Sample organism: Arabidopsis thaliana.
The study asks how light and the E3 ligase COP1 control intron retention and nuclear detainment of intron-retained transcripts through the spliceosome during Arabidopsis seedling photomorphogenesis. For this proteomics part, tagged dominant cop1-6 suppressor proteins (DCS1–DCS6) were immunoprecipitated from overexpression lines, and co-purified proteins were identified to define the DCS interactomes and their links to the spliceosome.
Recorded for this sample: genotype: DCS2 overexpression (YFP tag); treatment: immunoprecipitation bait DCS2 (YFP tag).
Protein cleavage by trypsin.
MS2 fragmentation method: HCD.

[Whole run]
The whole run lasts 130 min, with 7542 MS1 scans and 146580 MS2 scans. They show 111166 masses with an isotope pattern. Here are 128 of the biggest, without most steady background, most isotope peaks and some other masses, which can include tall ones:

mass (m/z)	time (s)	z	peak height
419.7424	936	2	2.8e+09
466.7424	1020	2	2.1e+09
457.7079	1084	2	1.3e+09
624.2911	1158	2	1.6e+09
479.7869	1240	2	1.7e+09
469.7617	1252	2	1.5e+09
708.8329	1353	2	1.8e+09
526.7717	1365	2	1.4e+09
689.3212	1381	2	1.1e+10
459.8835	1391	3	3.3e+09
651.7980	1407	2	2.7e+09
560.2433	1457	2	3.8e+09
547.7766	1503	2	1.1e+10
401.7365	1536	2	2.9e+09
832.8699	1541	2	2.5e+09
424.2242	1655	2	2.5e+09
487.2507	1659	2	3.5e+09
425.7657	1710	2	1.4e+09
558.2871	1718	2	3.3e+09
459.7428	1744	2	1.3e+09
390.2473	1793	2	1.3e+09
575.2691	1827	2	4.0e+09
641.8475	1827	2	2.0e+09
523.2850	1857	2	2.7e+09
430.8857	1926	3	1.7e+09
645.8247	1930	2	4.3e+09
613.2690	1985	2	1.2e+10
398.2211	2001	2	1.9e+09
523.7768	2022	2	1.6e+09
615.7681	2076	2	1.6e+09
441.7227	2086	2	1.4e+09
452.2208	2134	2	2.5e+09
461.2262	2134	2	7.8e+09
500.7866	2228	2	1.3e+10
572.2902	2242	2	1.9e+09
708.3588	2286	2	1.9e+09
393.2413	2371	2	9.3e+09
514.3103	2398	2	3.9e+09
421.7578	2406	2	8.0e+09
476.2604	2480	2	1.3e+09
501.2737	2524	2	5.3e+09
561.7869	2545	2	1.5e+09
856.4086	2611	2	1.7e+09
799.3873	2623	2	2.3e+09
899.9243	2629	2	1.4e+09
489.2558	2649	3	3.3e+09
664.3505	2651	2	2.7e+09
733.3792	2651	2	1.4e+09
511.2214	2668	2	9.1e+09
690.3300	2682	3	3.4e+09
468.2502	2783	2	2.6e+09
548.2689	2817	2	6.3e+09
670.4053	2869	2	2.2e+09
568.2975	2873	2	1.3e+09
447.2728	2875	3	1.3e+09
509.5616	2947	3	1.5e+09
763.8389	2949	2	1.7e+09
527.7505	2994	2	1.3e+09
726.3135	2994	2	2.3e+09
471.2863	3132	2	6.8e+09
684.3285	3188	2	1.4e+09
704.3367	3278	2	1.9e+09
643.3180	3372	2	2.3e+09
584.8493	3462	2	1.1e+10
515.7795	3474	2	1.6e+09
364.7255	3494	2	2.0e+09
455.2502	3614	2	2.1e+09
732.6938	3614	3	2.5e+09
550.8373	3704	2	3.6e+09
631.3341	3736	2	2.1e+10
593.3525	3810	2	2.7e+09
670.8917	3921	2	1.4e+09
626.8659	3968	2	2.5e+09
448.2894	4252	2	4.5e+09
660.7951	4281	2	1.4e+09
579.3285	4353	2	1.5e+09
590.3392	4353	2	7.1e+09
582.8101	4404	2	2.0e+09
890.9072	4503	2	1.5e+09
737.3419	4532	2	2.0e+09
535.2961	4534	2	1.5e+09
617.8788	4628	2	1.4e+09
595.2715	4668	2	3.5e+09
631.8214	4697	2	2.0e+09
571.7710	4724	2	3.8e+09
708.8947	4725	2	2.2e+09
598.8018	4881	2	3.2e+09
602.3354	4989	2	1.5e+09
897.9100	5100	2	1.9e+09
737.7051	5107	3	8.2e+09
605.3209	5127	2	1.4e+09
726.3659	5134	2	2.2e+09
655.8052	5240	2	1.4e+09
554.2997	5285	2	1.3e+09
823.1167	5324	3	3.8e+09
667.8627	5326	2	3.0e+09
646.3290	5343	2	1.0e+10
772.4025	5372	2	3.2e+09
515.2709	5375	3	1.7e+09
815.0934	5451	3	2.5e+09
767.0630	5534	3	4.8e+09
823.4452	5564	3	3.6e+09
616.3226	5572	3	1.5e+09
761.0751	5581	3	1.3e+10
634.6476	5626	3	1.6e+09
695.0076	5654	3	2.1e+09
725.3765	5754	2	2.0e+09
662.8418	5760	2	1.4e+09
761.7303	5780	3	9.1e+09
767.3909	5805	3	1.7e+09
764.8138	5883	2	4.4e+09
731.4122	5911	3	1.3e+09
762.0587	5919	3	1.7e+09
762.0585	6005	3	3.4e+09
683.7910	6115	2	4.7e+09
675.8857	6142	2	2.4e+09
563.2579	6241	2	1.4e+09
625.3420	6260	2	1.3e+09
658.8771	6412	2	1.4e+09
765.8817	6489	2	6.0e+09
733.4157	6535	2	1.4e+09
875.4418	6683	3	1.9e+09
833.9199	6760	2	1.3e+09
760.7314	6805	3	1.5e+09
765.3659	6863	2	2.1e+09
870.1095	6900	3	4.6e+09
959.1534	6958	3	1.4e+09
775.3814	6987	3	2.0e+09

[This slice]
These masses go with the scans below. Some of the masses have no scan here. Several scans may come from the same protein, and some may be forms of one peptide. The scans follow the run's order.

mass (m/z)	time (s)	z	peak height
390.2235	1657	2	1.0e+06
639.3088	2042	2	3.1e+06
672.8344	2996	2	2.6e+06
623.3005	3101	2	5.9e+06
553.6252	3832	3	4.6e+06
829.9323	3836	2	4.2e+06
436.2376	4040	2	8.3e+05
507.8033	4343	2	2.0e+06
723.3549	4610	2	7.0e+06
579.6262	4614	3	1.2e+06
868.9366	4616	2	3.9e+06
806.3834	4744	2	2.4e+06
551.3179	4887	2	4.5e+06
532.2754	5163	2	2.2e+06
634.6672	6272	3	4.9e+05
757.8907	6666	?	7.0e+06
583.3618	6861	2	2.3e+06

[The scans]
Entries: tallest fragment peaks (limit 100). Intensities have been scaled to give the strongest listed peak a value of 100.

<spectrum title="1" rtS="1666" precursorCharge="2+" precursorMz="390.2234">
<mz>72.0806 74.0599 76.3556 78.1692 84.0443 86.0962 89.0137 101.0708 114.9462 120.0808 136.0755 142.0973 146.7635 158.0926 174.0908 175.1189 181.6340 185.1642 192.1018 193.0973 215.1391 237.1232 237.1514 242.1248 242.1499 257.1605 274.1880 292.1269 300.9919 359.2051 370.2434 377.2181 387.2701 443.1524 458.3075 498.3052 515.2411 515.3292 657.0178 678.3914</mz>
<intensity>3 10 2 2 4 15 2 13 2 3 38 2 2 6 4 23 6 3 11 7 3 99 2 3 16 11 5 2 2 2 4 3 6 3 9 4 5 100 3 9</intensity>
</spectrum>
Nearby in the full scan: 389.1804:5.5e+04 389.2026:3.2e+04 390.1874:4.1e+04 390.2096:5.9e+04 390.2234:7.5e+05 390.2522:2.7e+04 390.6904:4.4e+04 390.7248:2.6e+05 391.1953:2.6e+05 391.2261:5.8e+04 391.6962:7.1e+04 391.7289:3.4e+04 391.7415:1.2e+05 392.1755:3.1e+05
Proposed sequence: TYGAIVR
Reliability: confident
From: Trafficking protein particle complex subunit (TRAPPC3, F4K1U5)
Peak annotations:
m/z 72.0806: Imm-V
m/z 74.0599: a1
m/z 86.0962: Imm-L/I
m/z 136.0755: Imm-Y
m/z 158.0926: y1-NH3
m/z 175.1189: y1
m/z 237.1232: a2
m/z 242.1499: int(GAI)
m/z 257.1605: y2-NH3
m/z 274.1880: y2
m/z 292.1269: int(YGA)
m/z 370.2434: y3-NH3
m/z 387.2701: y3
m/z 458.3075: y4
m/z 498.3052: y5-NH3
m/z 515.3292: y5
m/z 678.3914: y6

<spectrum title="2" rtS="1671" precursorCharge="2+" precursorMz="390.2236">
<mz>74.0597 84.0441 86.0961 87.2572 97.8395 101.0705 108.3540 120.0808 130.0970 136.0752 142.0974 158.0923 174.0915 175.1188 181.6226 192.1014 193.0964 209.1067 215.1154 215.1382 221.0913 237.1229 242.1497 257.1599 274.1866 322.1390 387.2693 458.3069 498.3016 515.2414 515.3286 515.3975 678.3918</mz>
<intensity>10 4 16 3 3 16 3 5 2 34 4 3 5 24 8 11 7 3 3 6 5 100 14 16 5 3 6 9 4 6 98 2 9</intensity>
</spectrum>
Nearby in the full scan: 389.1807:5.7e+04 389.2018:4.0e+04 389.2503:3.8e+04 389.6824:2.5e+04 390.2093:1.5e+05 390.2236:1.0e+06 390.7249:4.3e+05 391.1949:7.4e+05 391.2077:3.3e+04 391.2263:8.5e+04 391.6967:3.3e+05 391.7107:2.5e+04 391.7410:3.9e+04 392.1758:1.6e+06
Same precursor as scan 1 and at about the same time. Shared peaks include that scan's y1, y2, y3, y4, y5 and y6.
Proposed sequence: TYGAIVR
Reliability: confident
From: Trafficking protein particle complex subunit (TRAPPC3, F4K1U5)
Peak annotations:
m/z 74.0597: a1
m/z 86.0961: Imm-L/I
m/z 136.0752: Imm-Y
m/z 158.0923: y1-NH3
m/z 175.1188: y1
m/z 193.0964: int(YG-CO)
m/z 221.0913: int(YG)
m/z 237.1229: a2
m/z 242.1497: int(GAI)
m/z 257.1599: y2-NH3
m/z 274.1866: y2
m/z 322.1390: b3
m/z 387.2693: y3
m/z 458.3069: y4
m/z 498.3016: y5-NH3
m/z 515.3286: y5
m/z 678.3918: y6

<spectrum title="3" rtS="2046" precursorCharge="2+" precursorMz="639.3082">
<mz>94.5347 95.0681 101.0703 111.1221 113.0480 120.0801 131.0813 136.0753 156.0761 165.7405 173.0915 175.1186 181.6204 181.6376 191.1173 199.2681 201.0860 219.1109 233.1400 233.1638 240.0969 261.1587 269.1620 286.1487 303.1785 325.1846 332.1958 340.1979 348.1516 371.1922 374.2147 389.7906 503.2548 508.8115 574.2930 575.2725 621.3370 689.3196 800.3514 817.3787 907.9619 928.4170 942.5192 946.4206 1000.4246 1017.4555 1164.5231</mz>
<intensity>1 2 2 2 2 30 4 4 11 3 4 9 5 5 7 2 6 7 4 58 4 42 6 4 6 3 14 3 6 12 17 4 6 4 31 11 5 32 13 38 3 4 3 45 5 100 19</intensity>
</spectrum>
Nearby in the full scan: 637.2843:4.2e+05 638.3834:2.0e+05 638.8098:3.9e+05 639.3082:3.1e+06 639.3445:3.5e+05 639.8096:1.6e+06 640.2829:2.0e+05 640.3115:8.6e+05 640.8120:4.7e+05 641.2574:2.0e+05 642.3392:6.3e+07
Proposed sequence: IFAEQDAEAQR
Reliability: confident
From: Ypt/Rab-GAP domain of gyp1p superfamily protein (At3g55020, F4JF82)
Peak annotations:
m/z 101.0703: Imm-Q
m/z 120.0801: Imm-F
m/z 173.0915: int(AE-CO)
m/z 175.1186: y1
m/z 191.1173: int(FA-CO)
m/z 201.0860: int(AE)
m/z 219.1109: int(FA)
m/z 233.1638: a2
m/z 261.1587: b2
m/z 286.1487: y2-NH3
m/z 303.1785: y2
m/z 332.1958: b3
m/z 348.1516: int(FAE)
m/z 374.2147: y3
m/z 503.2548: y4
m/z 574.2930: y5
m/z 689.3196: y6
m/z 800.3514: y7-NH3
m/z 817.3787: y7
m/z 928.4170: y8-H2O
m/z 946.4206: y8
m/z 1000.4246: y9-NH3
m/z 1017.4555: y9
m/z 1164.5231: y10

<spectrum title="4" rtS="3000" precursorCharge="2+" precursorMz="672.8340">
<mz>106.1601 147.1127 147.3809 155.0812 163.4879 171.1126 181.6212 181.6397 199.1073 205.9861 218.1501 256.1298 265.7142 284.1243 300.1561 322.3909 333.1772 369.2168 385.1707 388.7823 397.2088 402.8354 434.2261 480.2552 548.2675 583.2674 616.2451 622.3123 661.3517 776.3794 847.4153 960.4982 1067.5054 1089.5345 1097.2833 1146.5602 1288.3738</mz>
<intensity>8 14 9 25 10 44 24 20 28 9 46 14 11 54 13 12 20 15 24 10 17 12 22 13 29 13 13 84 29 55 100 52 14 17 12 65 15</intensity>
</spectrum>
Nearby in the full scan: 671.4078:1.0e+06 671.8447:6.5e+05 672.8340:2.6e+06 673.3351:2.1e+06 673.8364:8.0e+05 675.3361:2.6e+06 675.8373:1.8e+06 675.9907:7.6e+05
Proposed sequence: TPGELADLNTDAK
Reliability: confident
From: hypothetical protein (At3g09890, A0A384KNF9)
Peak annotations:
m/z 147.1127: y1
m/z 155.0812: int(PG)
m/z 171.1126: a2
m/z 199.1073: b2
m/z 218.1501: y2
m/z 256.1298: b3
m/z 284.1243: int(PGE)
m/z 300.1561: int(GEL)
m/z 333.1772: y3
m/z 385.1707: b4
m/z 397.2088: int(PGEL)
m/z 434.2261: y4
m/z 548.2675: y5
m/z 622.3123: y12++
m/z 661.3517: y6
m/z 776.3794: y7
m/z 847.4153: y8
m/z 960.4982: y9
m/z 1089.5345: y10
m/z 1146.5602: y11

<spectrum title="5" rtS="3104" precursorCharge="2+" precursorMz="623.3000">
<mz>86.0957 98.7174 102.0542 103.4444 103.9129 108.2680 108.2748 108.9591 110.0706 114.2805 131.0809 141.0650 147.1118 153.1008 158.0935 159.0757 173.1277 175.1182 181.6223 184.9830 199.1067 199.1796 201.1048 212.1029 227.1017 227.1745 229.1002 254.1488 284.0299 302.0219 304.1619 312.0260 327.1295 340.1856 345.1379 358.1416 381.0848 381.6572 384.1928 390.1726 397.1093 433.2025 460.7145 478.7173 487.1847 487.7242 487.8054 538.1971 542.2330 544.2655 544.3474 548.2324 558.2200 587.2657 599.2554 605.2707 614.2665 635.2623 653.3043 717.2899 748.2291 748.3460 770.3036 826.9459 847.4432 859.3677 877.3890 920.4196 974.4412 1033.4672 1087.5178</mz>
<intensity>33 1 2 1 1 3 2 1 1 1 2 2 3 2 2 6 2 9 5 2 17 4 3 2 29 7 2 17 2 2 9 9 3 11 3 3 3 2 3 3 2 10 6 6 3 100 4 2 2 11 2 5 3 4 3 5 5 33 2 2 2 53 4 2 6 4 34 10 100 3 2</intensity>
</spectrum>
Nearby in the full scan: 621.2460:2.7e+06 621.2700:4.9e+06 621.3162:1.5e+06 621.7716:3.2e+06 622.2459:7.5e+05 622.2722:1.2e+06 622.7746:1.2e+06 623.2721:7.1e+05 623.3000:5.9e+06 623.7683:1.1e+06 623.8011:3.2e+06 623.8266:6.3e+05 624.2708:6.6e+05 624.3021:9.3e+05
Proposed sequence: ASLPELSDEER
Reliability: confident
From: External alternative NAD(P)H-ubiquinone oxidoreductase B2, mitochondrial (NDB2, Q94BV7)
Peak annotations:
m/z 86.0957: Imm-L/I
m/z 102.0542: Imm-E
m/z 131.0809: a2
m/z 141.0650: b2-H2O
m/z 158.0935: y1-NH3
m/z 159.0757: b2
m/z 175.1182: y1
m/z 199.1067: int(PE-CO)
m/z 227.1017: int(PE)
m/z 254.1488: b3-H2O
m/z 304.1619: y2
m/z 340.1856: int(LPE)
m/z 433.2025: y3
m/z 478.7173: y8-H2O++
m/z 487.7242: y8++
m/z 544.2655: y9++
m/z 548.2324: y4
m/z 635.2623: y5
m/z 748.3460: y6
m/z 859.3677: y7-H2O
m/z 877.3890: y7
m/z 974.4412: y8
m/z 1087.5178: y9

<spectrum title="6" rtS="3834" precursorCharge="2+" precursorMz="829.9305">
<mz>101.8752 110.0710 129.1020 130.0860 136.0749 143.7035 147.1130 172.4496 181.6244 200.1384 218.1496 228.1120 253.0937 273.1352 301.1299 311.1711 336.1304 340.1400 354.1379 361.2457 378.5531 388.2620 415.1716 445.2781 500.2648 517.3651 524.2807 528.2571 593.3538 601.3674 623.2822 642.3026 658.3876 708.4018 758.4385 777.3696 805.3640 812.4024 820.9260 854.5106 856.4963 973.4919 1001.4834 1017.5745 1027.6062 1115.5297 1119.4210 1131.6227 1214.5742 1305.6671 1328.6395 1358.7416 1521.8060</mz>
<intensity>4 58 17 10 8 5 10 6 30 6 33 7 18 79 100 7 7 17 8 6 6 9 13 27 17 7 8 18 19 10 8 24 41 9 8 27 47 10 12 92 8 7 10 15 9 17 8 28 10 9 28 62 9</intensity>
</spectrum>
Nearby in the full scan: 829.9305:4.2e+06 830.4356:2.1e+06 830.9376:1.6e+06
Proposed sequence: HYGGINYPVGGVGGIAK
Reliability: confident
From: Prolycopene isomerase, chloroplastic (CRTISO, Q9M9Y8)
Peak annotations:
m/z 110.0710: Imm-H
m/z 129.1020: y1-H2O
m/z 130.0860: y1-NH3
m/z 136.0749: Imm-Y
m/z 147.1130: y1
m/z 200.1384: y2-H2O
m/z 218.1496: y2
m/z 273.1352: a2
m/z 301.1299: b2
m/z 311.1711: int(PVGG)
m/z 340.1400: b3-H2O
m/z 415.1716: b4
m/z 445.2781: y5
m/z 500.2648: a5
m/z 528.2571: b5
m/z 601.3674: y7
m/z 642.3026: b6
m/z 658.3876: y8
m/z 777.3696: a7
m/z 805.3640: b7
m/z 820.9260: prec-H2O++
m/z 854.5106: y10
m/z 973.4919: a9
m/z 1001.4834: b9
m/z 1017.5745: y11
m/z 1115.5297: b11
m/z 1131.6227: y12
m/z 1328.6395: b14
m/z 1358.7416: y15
m/z 1521.8060: y16

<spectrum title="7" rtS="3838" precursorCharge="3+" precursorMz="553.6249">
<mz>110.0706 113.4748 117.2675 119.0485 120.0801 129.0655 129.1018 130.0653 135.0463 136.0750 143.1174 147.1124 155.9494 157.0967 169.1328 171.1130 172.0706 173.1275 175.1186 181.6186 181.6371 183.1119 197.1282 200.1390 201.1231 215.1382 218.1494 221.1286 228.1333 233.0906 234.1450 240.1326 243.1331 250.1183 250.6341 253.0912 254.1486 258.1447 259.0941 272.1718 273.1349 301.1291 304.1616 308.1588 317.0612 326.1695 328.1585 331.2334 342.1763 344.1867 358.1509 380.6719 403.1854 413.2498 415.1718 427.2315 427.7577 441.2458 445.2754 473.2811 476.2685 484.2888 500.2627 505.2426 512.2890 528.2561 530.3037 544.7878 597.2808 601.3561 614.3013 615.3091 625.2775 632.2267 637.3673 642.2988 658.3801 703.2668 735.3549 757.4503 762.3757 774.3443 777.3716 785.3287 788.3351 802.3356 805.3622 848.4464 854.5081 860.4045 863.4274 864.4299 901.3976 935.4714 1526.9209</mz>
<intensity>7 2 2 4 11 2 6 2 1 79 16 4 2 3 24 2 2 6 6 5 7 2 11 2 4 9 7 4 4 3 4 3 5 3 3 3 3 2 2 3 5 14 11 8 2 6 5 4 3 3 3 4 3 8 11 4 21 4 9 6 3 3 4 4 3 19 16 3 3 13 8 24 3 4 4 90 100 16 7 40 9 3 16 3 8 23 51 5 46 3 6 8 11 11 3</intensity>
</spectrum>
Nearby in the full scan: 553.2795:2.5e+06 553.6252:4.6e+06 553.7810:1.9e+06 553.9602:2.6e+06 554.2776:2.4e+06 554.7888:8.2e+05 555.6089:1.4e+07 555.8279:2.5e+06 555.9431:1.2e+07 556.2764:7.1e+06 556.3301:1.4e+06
The same neutral mass as scan 6, in a different charge state and at about the same time. Recurring here: scan 6's b4, b5, b6, b7, y1, y2, y5 and y10.
Proposed sequence: HYGGINYPVGGVGGIAK
Reliability: confident
From: Prolycopene isomerase, chloroplastic (CRTISO, Q9M9Y8)
Peak annotations:
m/z 110.0706: Imm-H
m/z 129.1018: y1-H2O
m/z 136.0750: Imm-Y
m/z 143.1174: int(GI-CO)
m/z 147.1124: y1
m/z 157.0967: int(VG)
m/z 169.1328: int(PV-CO)
m/z 171.1130: int(GI)
m/z 197.1282: int(PV)
m/z 200.1390: y2-H2O
m/z 201.1231: y2-NH3
m/z 218.1494: y2
m/z 228.1333: int(IN)
m/z 254.1486: int(PVG)
m/z 273.1349: a2
m/z 301.1291: b2
m/z 331.2334: y3
m/z 342.1763: int(GGIN)
m/z 358.1509: b3
m/z 403.1854: b7++
m/z 415.1718: b4
m/z 427.7577: y10++
m/z 445.2754: y5
m/z 500.2627: a5
m/z 528.2561: b5
m/z 614.3013: a6
m/z 625.2775: b6-NH3
m/z 642.2988: b6
m/z 757.4503: y9
m/z 777.3716: a7
m/z 788.3351: b7-NH3
m/z 805.3622: b7
m/z 854.5081: y10

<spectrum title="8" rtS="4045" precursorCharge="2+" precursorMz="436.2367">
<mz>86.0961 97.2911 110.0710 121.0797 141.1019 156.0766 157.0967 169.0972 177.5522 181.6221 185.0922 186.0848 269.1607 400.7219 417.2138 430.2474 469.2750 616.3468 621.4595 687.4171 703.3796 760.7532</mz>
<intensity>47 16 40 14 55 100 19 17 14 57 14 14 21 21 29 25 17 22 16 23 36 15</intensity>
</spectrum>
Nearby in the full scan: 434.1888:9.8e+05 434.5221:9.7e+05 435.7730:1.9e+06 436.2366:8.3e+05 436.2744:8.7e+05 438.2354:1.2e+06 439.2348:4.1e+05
Proposed sequence: APSFLSIH
Reliability: confident
From: Prolycopene isomerase, chloroplastic (CRTISO, Q9M9Y8)
Peak annotations:
m/z 86.0961: Imm-L/I
m/z 110.0710: Imm-H
m/z 141.1019: a2
m/z 156.0766: y1
m/z 157.0967: int(PS-CO)
m/z 169.0972: b2
m/z 185.0922: int(PS)
m/z 269.1607: y2
m/z 400.7219: y7++
m/z 469.2750: y4
m/z 616.3468: y5
m/z 703.3796: y6

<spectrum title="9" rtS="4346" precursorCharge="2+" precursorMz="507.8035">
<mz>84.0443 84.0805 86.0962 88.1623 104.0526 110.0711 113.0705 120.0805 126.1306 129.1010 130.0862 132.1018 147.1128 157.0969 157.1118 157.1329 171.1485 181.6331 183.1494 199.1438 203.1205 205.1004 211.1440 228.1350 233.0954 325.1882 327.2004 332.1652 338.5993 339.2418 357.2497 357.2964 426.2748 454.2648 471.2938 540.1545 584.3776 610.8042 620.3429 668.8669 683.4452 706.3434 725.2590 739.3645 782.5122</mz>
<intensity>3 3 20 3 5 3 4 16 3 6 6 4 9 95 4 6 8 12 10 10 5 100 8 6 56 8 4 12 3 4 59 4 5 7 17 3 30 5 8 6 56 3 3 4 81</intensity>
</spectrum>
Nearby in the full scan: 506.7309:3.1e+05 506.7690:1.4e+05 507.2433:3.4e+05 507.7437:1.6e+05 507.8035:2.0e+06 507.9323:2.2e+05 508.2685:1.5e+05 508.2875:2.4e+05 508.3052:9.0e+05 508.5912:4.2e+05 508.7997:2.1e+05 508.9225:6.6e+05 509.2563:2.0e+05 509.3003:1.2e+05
Proposed sequence: TMVVLNPLK
Reliability: confident
From: Glutamine--tRNA ligase, cytoplasmic (OVA9, Q8W4F3)
Peak annotations:
m/z 84.0805: Imm-K-NH3
m/z 86.0962: Imm-L/I
m/z 104.0526: Imm-M
m/z 129.1010: y1-H2O
m/z 130.0862: y1-NH3
m/z 147.1128: y1
m/z 171.1485: int(VV-CO)
m/z 183.1494: int(PL-CO)
m/z 199.1438: int(VV)
m/z 205.1004: a2
m/z 211.1440: int(PL)
m/z 228.1350: int(LN)
m/z 233.0954: b2
m/z 325.1882: int(LNP)
m/z 327.2004: int(VLN)
m/z 332.1652: b3
m/z 339.2418: y3-H2O
m/z 357.2497: y3
m/z 454.2648: y4-NH3
m/z 471.2938: y4
m/z 584.3776: y5
m/z 683.4452: y6
m/z 782.5122: y7

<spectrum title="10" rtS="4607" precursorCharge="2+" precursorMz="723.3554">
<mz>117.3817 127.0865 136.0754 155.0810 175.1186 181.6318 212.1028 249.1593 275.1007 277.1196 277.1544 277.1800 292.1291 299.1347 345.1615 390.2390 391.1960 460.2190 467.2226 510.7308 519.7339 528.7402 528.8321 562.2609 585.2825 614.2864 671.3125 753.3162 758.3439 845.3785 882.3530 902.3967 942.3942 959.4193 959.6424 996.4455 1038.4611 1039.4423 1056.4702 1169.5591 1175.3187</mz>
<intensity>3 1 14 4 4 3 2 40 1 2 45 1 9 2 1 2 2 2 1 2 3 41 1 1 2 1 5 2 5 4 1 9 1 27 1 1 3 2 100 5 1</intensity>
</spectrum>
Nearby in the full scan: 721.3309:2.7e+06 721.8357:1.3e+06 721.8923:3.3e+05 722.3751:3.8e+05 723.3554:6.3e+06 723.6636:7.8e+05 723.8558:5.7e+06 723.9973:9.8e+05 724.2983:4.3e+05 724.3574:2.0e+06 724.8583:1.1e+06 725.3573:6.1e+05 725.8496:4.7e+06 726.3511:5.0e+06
Proposed sequence: YLIPGGSSGFYER
Reliability: confident
From: Prolycopene isomerase, chloroplastic (CRTISO, Q9M9Y8)
Peak annotations:
m/z 127.0865: int(PG-CO)
m/z 136.0754: Imm-Y
m/z 155.0810: int(PG)
m/z 175.1186: y1
m/z 212.1028: int(PGG)
m/z 249.1593: a2
m/z 277.1544: b2
m/z 292.1291: int(SGF)
m/z 299.1347: int(PGGS)
m/z 390.2390: b3
m/z 467.2226: y3
m/z 519.7339: y10-H2O++
m/z 528.7402: y10++
m/z 585.2825: y11++
m/z 614.2864: y4
m/z 671.3125: y5
m/z 758.3439: y6
m/z 845.3785: y7
m/z 902.3967: y8
m/z 942.3942: y9-NH3
m/z 959.4193: y9
m/z 1038.4611: y10-H2O
m/z 1039.4423: y10-NH3
m/z 1056.4702: y10
m/z 1169.5591: y11

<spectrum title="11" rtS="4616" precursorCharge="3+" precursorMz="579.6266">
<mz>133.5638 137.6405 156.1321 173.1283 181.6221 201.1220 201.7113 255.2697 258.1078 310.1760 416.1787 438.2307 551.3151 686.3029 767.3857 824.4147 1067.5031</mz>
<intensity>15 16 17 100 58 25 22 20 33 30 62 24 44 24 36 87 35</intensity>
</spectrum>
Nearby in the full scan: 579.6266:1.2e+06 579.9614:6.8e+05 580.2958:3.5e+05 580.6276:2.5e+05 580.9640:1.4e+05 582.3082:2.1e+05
Proposed sequence: SLAEGLVDQGSEIQYK
Reliability: fairly confident
From: Prolycopene isomerase, chloroplastic (CRTISO, Q9M9Y8)
Peak annotations:
m/z 173.1283: a2
m/z 201.1220: b2
m/z 258.1078: int(AEG)
m/z 310.1760: y2
m/z 438.2307: y3
m/z 551.3151: y4
m/z 767.3857: y6
m/z 824.4147: y7
m/z 1067.5031: y9

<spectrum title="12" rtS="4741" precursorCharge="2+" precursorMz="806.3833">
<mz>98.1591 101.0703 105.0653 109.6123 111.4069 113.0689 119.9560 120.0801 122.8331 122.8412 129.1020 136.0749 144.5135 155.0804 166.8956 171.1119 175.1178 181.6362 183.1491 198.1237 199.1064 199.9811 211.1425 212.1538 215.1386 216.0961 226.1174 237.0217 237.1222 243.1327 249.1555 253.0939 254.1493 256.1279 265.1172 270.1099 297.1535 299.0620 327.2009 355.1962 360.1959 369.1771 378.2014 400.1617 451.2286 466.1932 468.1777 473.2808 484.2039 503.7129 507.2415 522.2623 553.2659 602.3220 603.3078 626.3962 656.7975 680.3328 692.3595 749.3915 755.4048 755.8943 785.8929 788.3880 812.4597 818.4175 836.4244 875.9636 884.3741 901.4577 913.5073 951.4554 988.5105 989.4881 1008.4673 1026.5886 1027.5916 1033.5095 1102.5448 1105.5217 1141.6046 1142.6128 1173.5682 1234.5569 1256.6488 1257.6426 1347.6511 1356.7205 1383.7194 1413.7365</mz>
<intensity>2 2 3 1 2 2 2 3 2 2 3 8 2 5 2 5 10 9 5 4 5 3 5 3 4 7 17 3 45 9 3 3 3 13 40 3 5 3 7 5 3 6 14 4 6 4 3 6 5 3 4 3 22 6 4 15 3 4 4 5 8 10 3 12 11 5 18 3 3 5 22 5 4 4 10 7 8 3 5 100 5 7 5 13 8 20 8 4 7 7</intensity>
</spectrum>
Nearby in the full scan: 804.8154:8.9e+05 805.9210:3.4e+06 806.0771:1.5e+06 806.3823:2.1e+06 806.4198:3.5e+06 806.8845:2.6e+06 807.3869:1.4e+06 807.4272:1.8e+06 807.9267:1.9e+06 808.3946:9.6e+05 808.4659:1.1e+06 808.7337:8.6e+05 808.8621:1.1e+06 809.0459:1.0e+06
Proposed sequence: TYLEPGDSFELNAR
Reliability: confident
From: Metallo-hydrolase/oxidoreductase superfamily protein (T3M22.5, Q9C535)
Peak annotations:
m/z 120.0801: Imm-F
m/z 136.0749: Imm-Y
m/z 155.0804: int(PG)
m/z 175.1178: y1
m/z 215.1386: int(LE-CO)
m/z 237.1222: a2
m/z 243.1327: int(LE)
m/z 265.1172: b2
m/z 360.1959: y3
m/z 378.2014: b3
m/z 473.2808: y4
m/z 507.2415: b4
m/z 553.2659: y10++
m/z 602.3220: y5
m/z 749.3915: y6
m/z 818.4175: y7-H2O
m/z 836.4244: y7
m/z 951.4554: y8
m/z 1008.4673: y9
m/z 1105.5217: y10
m/z 1234.5569: y11
m/z 1347.6511: y12

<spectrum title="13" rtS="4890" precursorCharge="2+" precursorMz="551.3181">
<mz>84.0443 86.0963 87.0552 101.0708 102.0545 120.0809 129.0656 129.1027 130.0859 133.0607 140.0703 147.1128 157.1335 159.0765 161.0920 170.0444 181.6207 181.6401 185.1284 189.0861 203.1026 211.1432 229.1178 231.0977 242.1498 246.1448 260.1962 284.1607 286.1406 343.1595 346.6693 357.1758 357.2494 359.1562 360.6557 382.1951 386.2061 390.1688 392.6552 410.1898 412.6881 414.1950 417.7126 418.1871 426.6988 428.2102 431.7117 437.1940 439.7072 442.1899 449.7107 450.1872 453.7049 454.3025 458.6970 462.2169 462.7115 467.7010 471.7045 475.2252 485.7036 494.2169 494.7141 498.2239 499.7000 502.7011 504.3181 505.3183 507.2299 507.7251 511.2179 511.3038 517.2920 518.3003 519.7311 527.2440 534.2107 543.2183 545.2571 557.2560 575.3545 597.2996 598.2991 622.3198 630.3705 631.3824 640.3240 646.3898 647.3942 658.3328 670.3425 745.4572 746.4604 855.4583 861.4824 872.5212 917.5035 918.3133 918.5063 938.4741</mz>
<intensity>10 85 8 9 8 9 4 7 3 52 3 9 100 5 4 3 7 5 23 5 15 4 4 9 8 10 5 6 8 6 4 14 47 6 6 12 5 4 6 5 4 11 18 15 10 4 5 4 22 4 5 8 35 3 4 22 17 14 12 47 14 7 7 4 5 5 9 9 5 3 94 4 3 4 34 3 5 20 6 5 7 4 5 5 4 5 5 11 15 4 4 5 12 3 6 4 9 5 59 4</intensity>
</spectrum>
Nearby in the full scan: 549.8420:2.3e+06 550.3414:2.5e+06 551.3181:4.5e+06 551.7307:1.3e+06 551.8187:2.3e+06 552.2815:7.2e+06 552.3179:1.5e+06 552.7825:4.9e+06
Proposed sequence: AIGDVAAFPLK
Reliability: confident
From: Monodehydroascorbate reductase, chloroplastic/mitochondrial (MDAR5, P92947)
Peak annotations:
m/z 86.0963: Imm-L/I
m/z 120.0809: Imm-F
m/z 129.1027: y1-H2O
m/z 130.0859: y1-NH3
m/z 147.1128: y1
m/z 157.1335: a2
m/z 185.1284: b2
m/z 242.1498: b3
m/z 260.1962: y2
m/z 286.1406: int(IGD)
m/z 343.1595: int(GDVA)
m/z 357.1758: b4
m/z 357.2494: y3
m/z 504.3181: y4
m/z 575.3545: y5
m/z 646.3898: y6
m/z 745.4572: y7
m/z 917.5035: y9

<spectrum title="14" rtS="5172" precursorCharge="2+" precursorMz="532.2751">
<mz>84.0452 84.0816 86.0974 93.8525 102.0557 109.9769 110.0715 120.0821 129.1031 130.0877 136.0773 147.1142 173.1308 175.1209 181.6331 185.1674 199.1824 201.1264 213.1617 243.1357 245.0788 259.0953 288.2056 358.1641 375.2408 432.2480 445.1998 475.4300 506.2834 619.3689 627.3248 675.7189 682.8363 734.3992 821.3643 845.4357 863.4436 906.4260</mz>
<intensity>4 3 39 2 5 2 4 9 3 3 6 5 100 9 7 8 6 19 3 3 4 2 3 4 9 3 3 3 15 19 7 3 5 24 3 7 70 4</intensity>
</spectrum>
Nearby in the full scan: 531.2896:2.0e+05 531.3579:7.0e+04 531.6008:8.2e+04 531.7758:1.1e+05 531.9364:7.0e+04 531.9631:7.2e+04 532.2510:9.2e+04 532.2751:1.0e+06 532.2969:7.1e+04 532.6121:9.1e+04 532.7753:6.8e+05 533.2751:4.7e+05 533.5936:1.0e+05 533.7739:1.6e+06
Proposed sequence: SIEDLMSIR
Reliability: confident
From: Ypt/Rab-GAP domain of gyp1p superfamily protein (At3g55020, F4JF82)
Peak annotations:
m/z 84.0452: Imm-E-H2O
m/z 86.0974: Imm-L/I
m/z 102.0557: Imm-E
m/z 173.1308: a2
m/z 175.1209: y1
m/z 201.1264: b2
m/z 243.1357: int(IE)
m/z 245.0788: int(ED)
m/z 288.2056: y2
m/z 358.1641: int(IED)
m/z 375.2408: y3
m/z 445.1998: b4
m/z 506.2834: y4
m/z 619.3689: y5
m/z 734.3992: y6
m/z 845.4357: y7-H2O
m/z 863.4436: y7

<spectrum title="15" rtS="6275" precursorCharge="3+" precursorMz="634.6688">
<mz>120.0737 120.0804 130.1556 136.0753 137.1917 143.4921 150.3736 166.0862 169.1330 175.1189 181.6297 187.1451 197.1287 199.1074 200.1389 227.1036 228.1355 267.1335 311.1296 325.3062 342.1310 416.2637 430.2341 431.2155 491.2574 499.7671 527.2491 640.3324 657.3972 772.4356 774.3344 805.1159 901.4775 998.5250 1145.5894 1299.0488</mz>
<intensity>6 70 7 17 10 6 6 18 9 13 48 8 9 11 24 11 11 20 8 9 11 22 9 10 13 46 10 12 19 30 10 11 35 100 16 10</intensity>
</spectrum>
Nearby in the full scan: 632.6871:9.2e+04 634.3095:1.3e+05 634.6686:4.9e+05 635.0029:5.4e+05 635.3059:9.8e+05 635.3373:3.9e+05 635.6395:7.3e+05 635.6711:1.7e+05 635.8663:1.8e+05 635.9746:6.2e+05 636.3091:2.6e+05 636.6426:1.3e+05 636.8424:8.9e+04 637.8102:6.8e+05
Proposed sequence: NLDTTIVFPEDQLLQR
Reliability: confident
From: Monodehydroascorbate reductase, chloroplastic/mitochondrial (MDAR5, P92947)
Peak annotations:
m/z 120.0804: Imm-F
m/z 175.1189: y1
m/z 199.1074: int(PE-CO)
m/z 200.1389: a2
m/z 227.1036: int(PE)
m/z 228.1355: b2
m/z 342.1310: int(PED)
m/z 416.2637: y3
m/z 431.2155: int(LDTT)
m/z 491.2574: y8-NH3++
m/z 499.7671: y8++
m/z 527.2491: b5-H2O
m/z 640.3324: b6-H2O
m/z 657.3972: y5
m/z 772.4356: y6
m/z 901.4775: y7
m/z 998.5250: y8
m/z 1145.5894: y9

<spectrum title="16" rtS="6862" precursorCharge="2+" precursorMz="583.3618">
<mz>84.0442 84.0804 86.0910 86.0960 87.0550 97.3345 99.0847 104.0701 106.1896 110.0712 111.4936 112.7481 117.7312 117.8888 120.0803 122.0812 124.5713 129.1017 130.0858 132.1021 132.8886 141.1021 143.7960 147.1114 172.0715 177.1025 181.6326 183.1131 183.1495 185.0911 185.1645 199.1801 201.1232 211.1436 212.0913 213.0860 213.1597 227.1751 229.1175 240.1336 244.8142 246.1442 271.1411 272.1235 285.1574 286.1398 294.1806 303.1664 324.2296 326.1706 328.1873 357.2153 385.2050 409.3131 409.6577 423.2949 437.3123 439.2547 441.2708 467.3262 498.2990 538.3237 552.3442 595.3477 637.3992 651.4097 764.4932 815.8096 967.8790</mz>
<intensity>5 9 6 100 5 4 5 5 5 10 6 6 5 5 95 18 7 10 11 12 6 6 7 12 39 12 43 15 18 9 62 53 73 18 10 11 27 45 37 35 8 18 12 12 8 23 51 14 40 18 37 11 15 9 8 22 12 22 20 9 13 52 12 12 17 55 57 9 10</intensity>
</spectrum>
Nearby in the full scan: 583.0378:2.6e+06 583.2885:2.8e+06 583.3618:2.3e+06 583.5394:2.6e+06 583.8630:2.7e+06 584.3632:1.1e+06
Proposed sequence: ILVDPILVGNL
Reliability: confident
From: Metallo-hydrolase/oxidoreductase superfamily protein (T3M22.5, Q9C535)
Peak annotations:
m/z 86.0960: Imm-L/I
m/z 87.0550: Imm-N
m/z 132.1021: y1
m/z 199.1801: a2
m/z 227.1751: b2
m/z 229.1175: y2-NH3
m/z 246.1442: y2
m/z 271.1411: int(VGN)
m/z 285.1574: y3-H2O
m/z 286.1398: y3-NH3
m/z 303.1664: y3
m/z 324.2296: int(PIL)
m/z 326.1706: int(DPI)
m/z 328.1873: int(LVD)
m/z 385.2050: y4-NH3
m/z 423.2949: int(PILV)
m/z 439.2547: int(DPIL)
m/z 441.2708: b4
m/z 538.3237: b5
m/z 651.4097: b6
m/z 764.4932: b7

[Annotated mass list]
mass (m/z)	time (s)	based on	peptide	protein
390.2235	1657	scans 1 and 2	TYGAIVR	TRAPPC3
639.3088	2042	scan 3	IFAEQDAEAQR	Ypt/Rab-GAP domain of gyp1p superfamily protein (F4JF82)
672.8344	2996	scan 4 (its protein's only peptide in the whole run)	TPGELADLNTDAK	hypothetical protein (A0A384KNF9) (rests on one peptide)
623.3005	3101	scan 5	ASLPELSDEER	NDB2
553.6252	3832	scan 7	HYGGINYPVGGVGGIAK	CRTISO
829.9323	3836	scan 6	HYGGINYPVGGVGGIAK	CRTISO
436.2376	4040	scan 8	APSFLSIH	CRTISO
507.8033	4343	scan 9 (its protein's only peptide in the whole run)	TMVVLNPLK	OVA9 (rests on one peptide)
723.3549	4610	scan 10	YLIPGGSSGFYER	CRTISO
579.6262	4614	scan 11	SLAEGLVDQGSEIQYK	CRTISO
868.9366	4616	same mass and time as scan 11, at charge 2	SLAEGLVDQGSEIQYK	CRTISO
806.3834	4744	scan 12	TYLEPGDSFELNAR	T3M22.5
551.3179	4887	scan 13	AIGDVAAFPLK	MDAR5
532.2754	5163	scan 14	SIEDLMSIR	Ypt/Rab-GAP domain of gyp1p superfamily protein (F4JF82)
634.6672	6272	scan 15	NLDTTIVFPEDQLLQR	MDAR5
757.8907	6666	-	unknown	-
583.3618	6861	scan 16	ILVDPILVGNL	T3M22.5

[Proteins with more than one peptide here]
- Scans 3 and 14: 2 peptides of Ypt/Rab-GAP domain of gyp1p superfamily protein (At3g55020, F4JF82). These scans cover residues 148-156 and 692-702 of its 819 residues.
- Scans 6, 7, 8, 10 and 11: 4 peptides of Prolycopene isomerase, chloroplastic (CRTISO, Q9M9Y8). These scans cover residues 109-121, 294-326 and 388-395 of its 595 residues.
- Scans 12 and 16: 2 peptides of Metallo-hydrolase/oxidoreductase superfamily protein (T3M22.5, Q9C535). These scans cover residues 104-114 and 188-201 of its 350 residues.
- Scans 13 and 15: 2 peptides of Monodehydroascorbate reductase, chloroplastic/mitochondrial (MDAR5, P92947). These scans cover residues 239-254 and 348-358 of its 493 residues.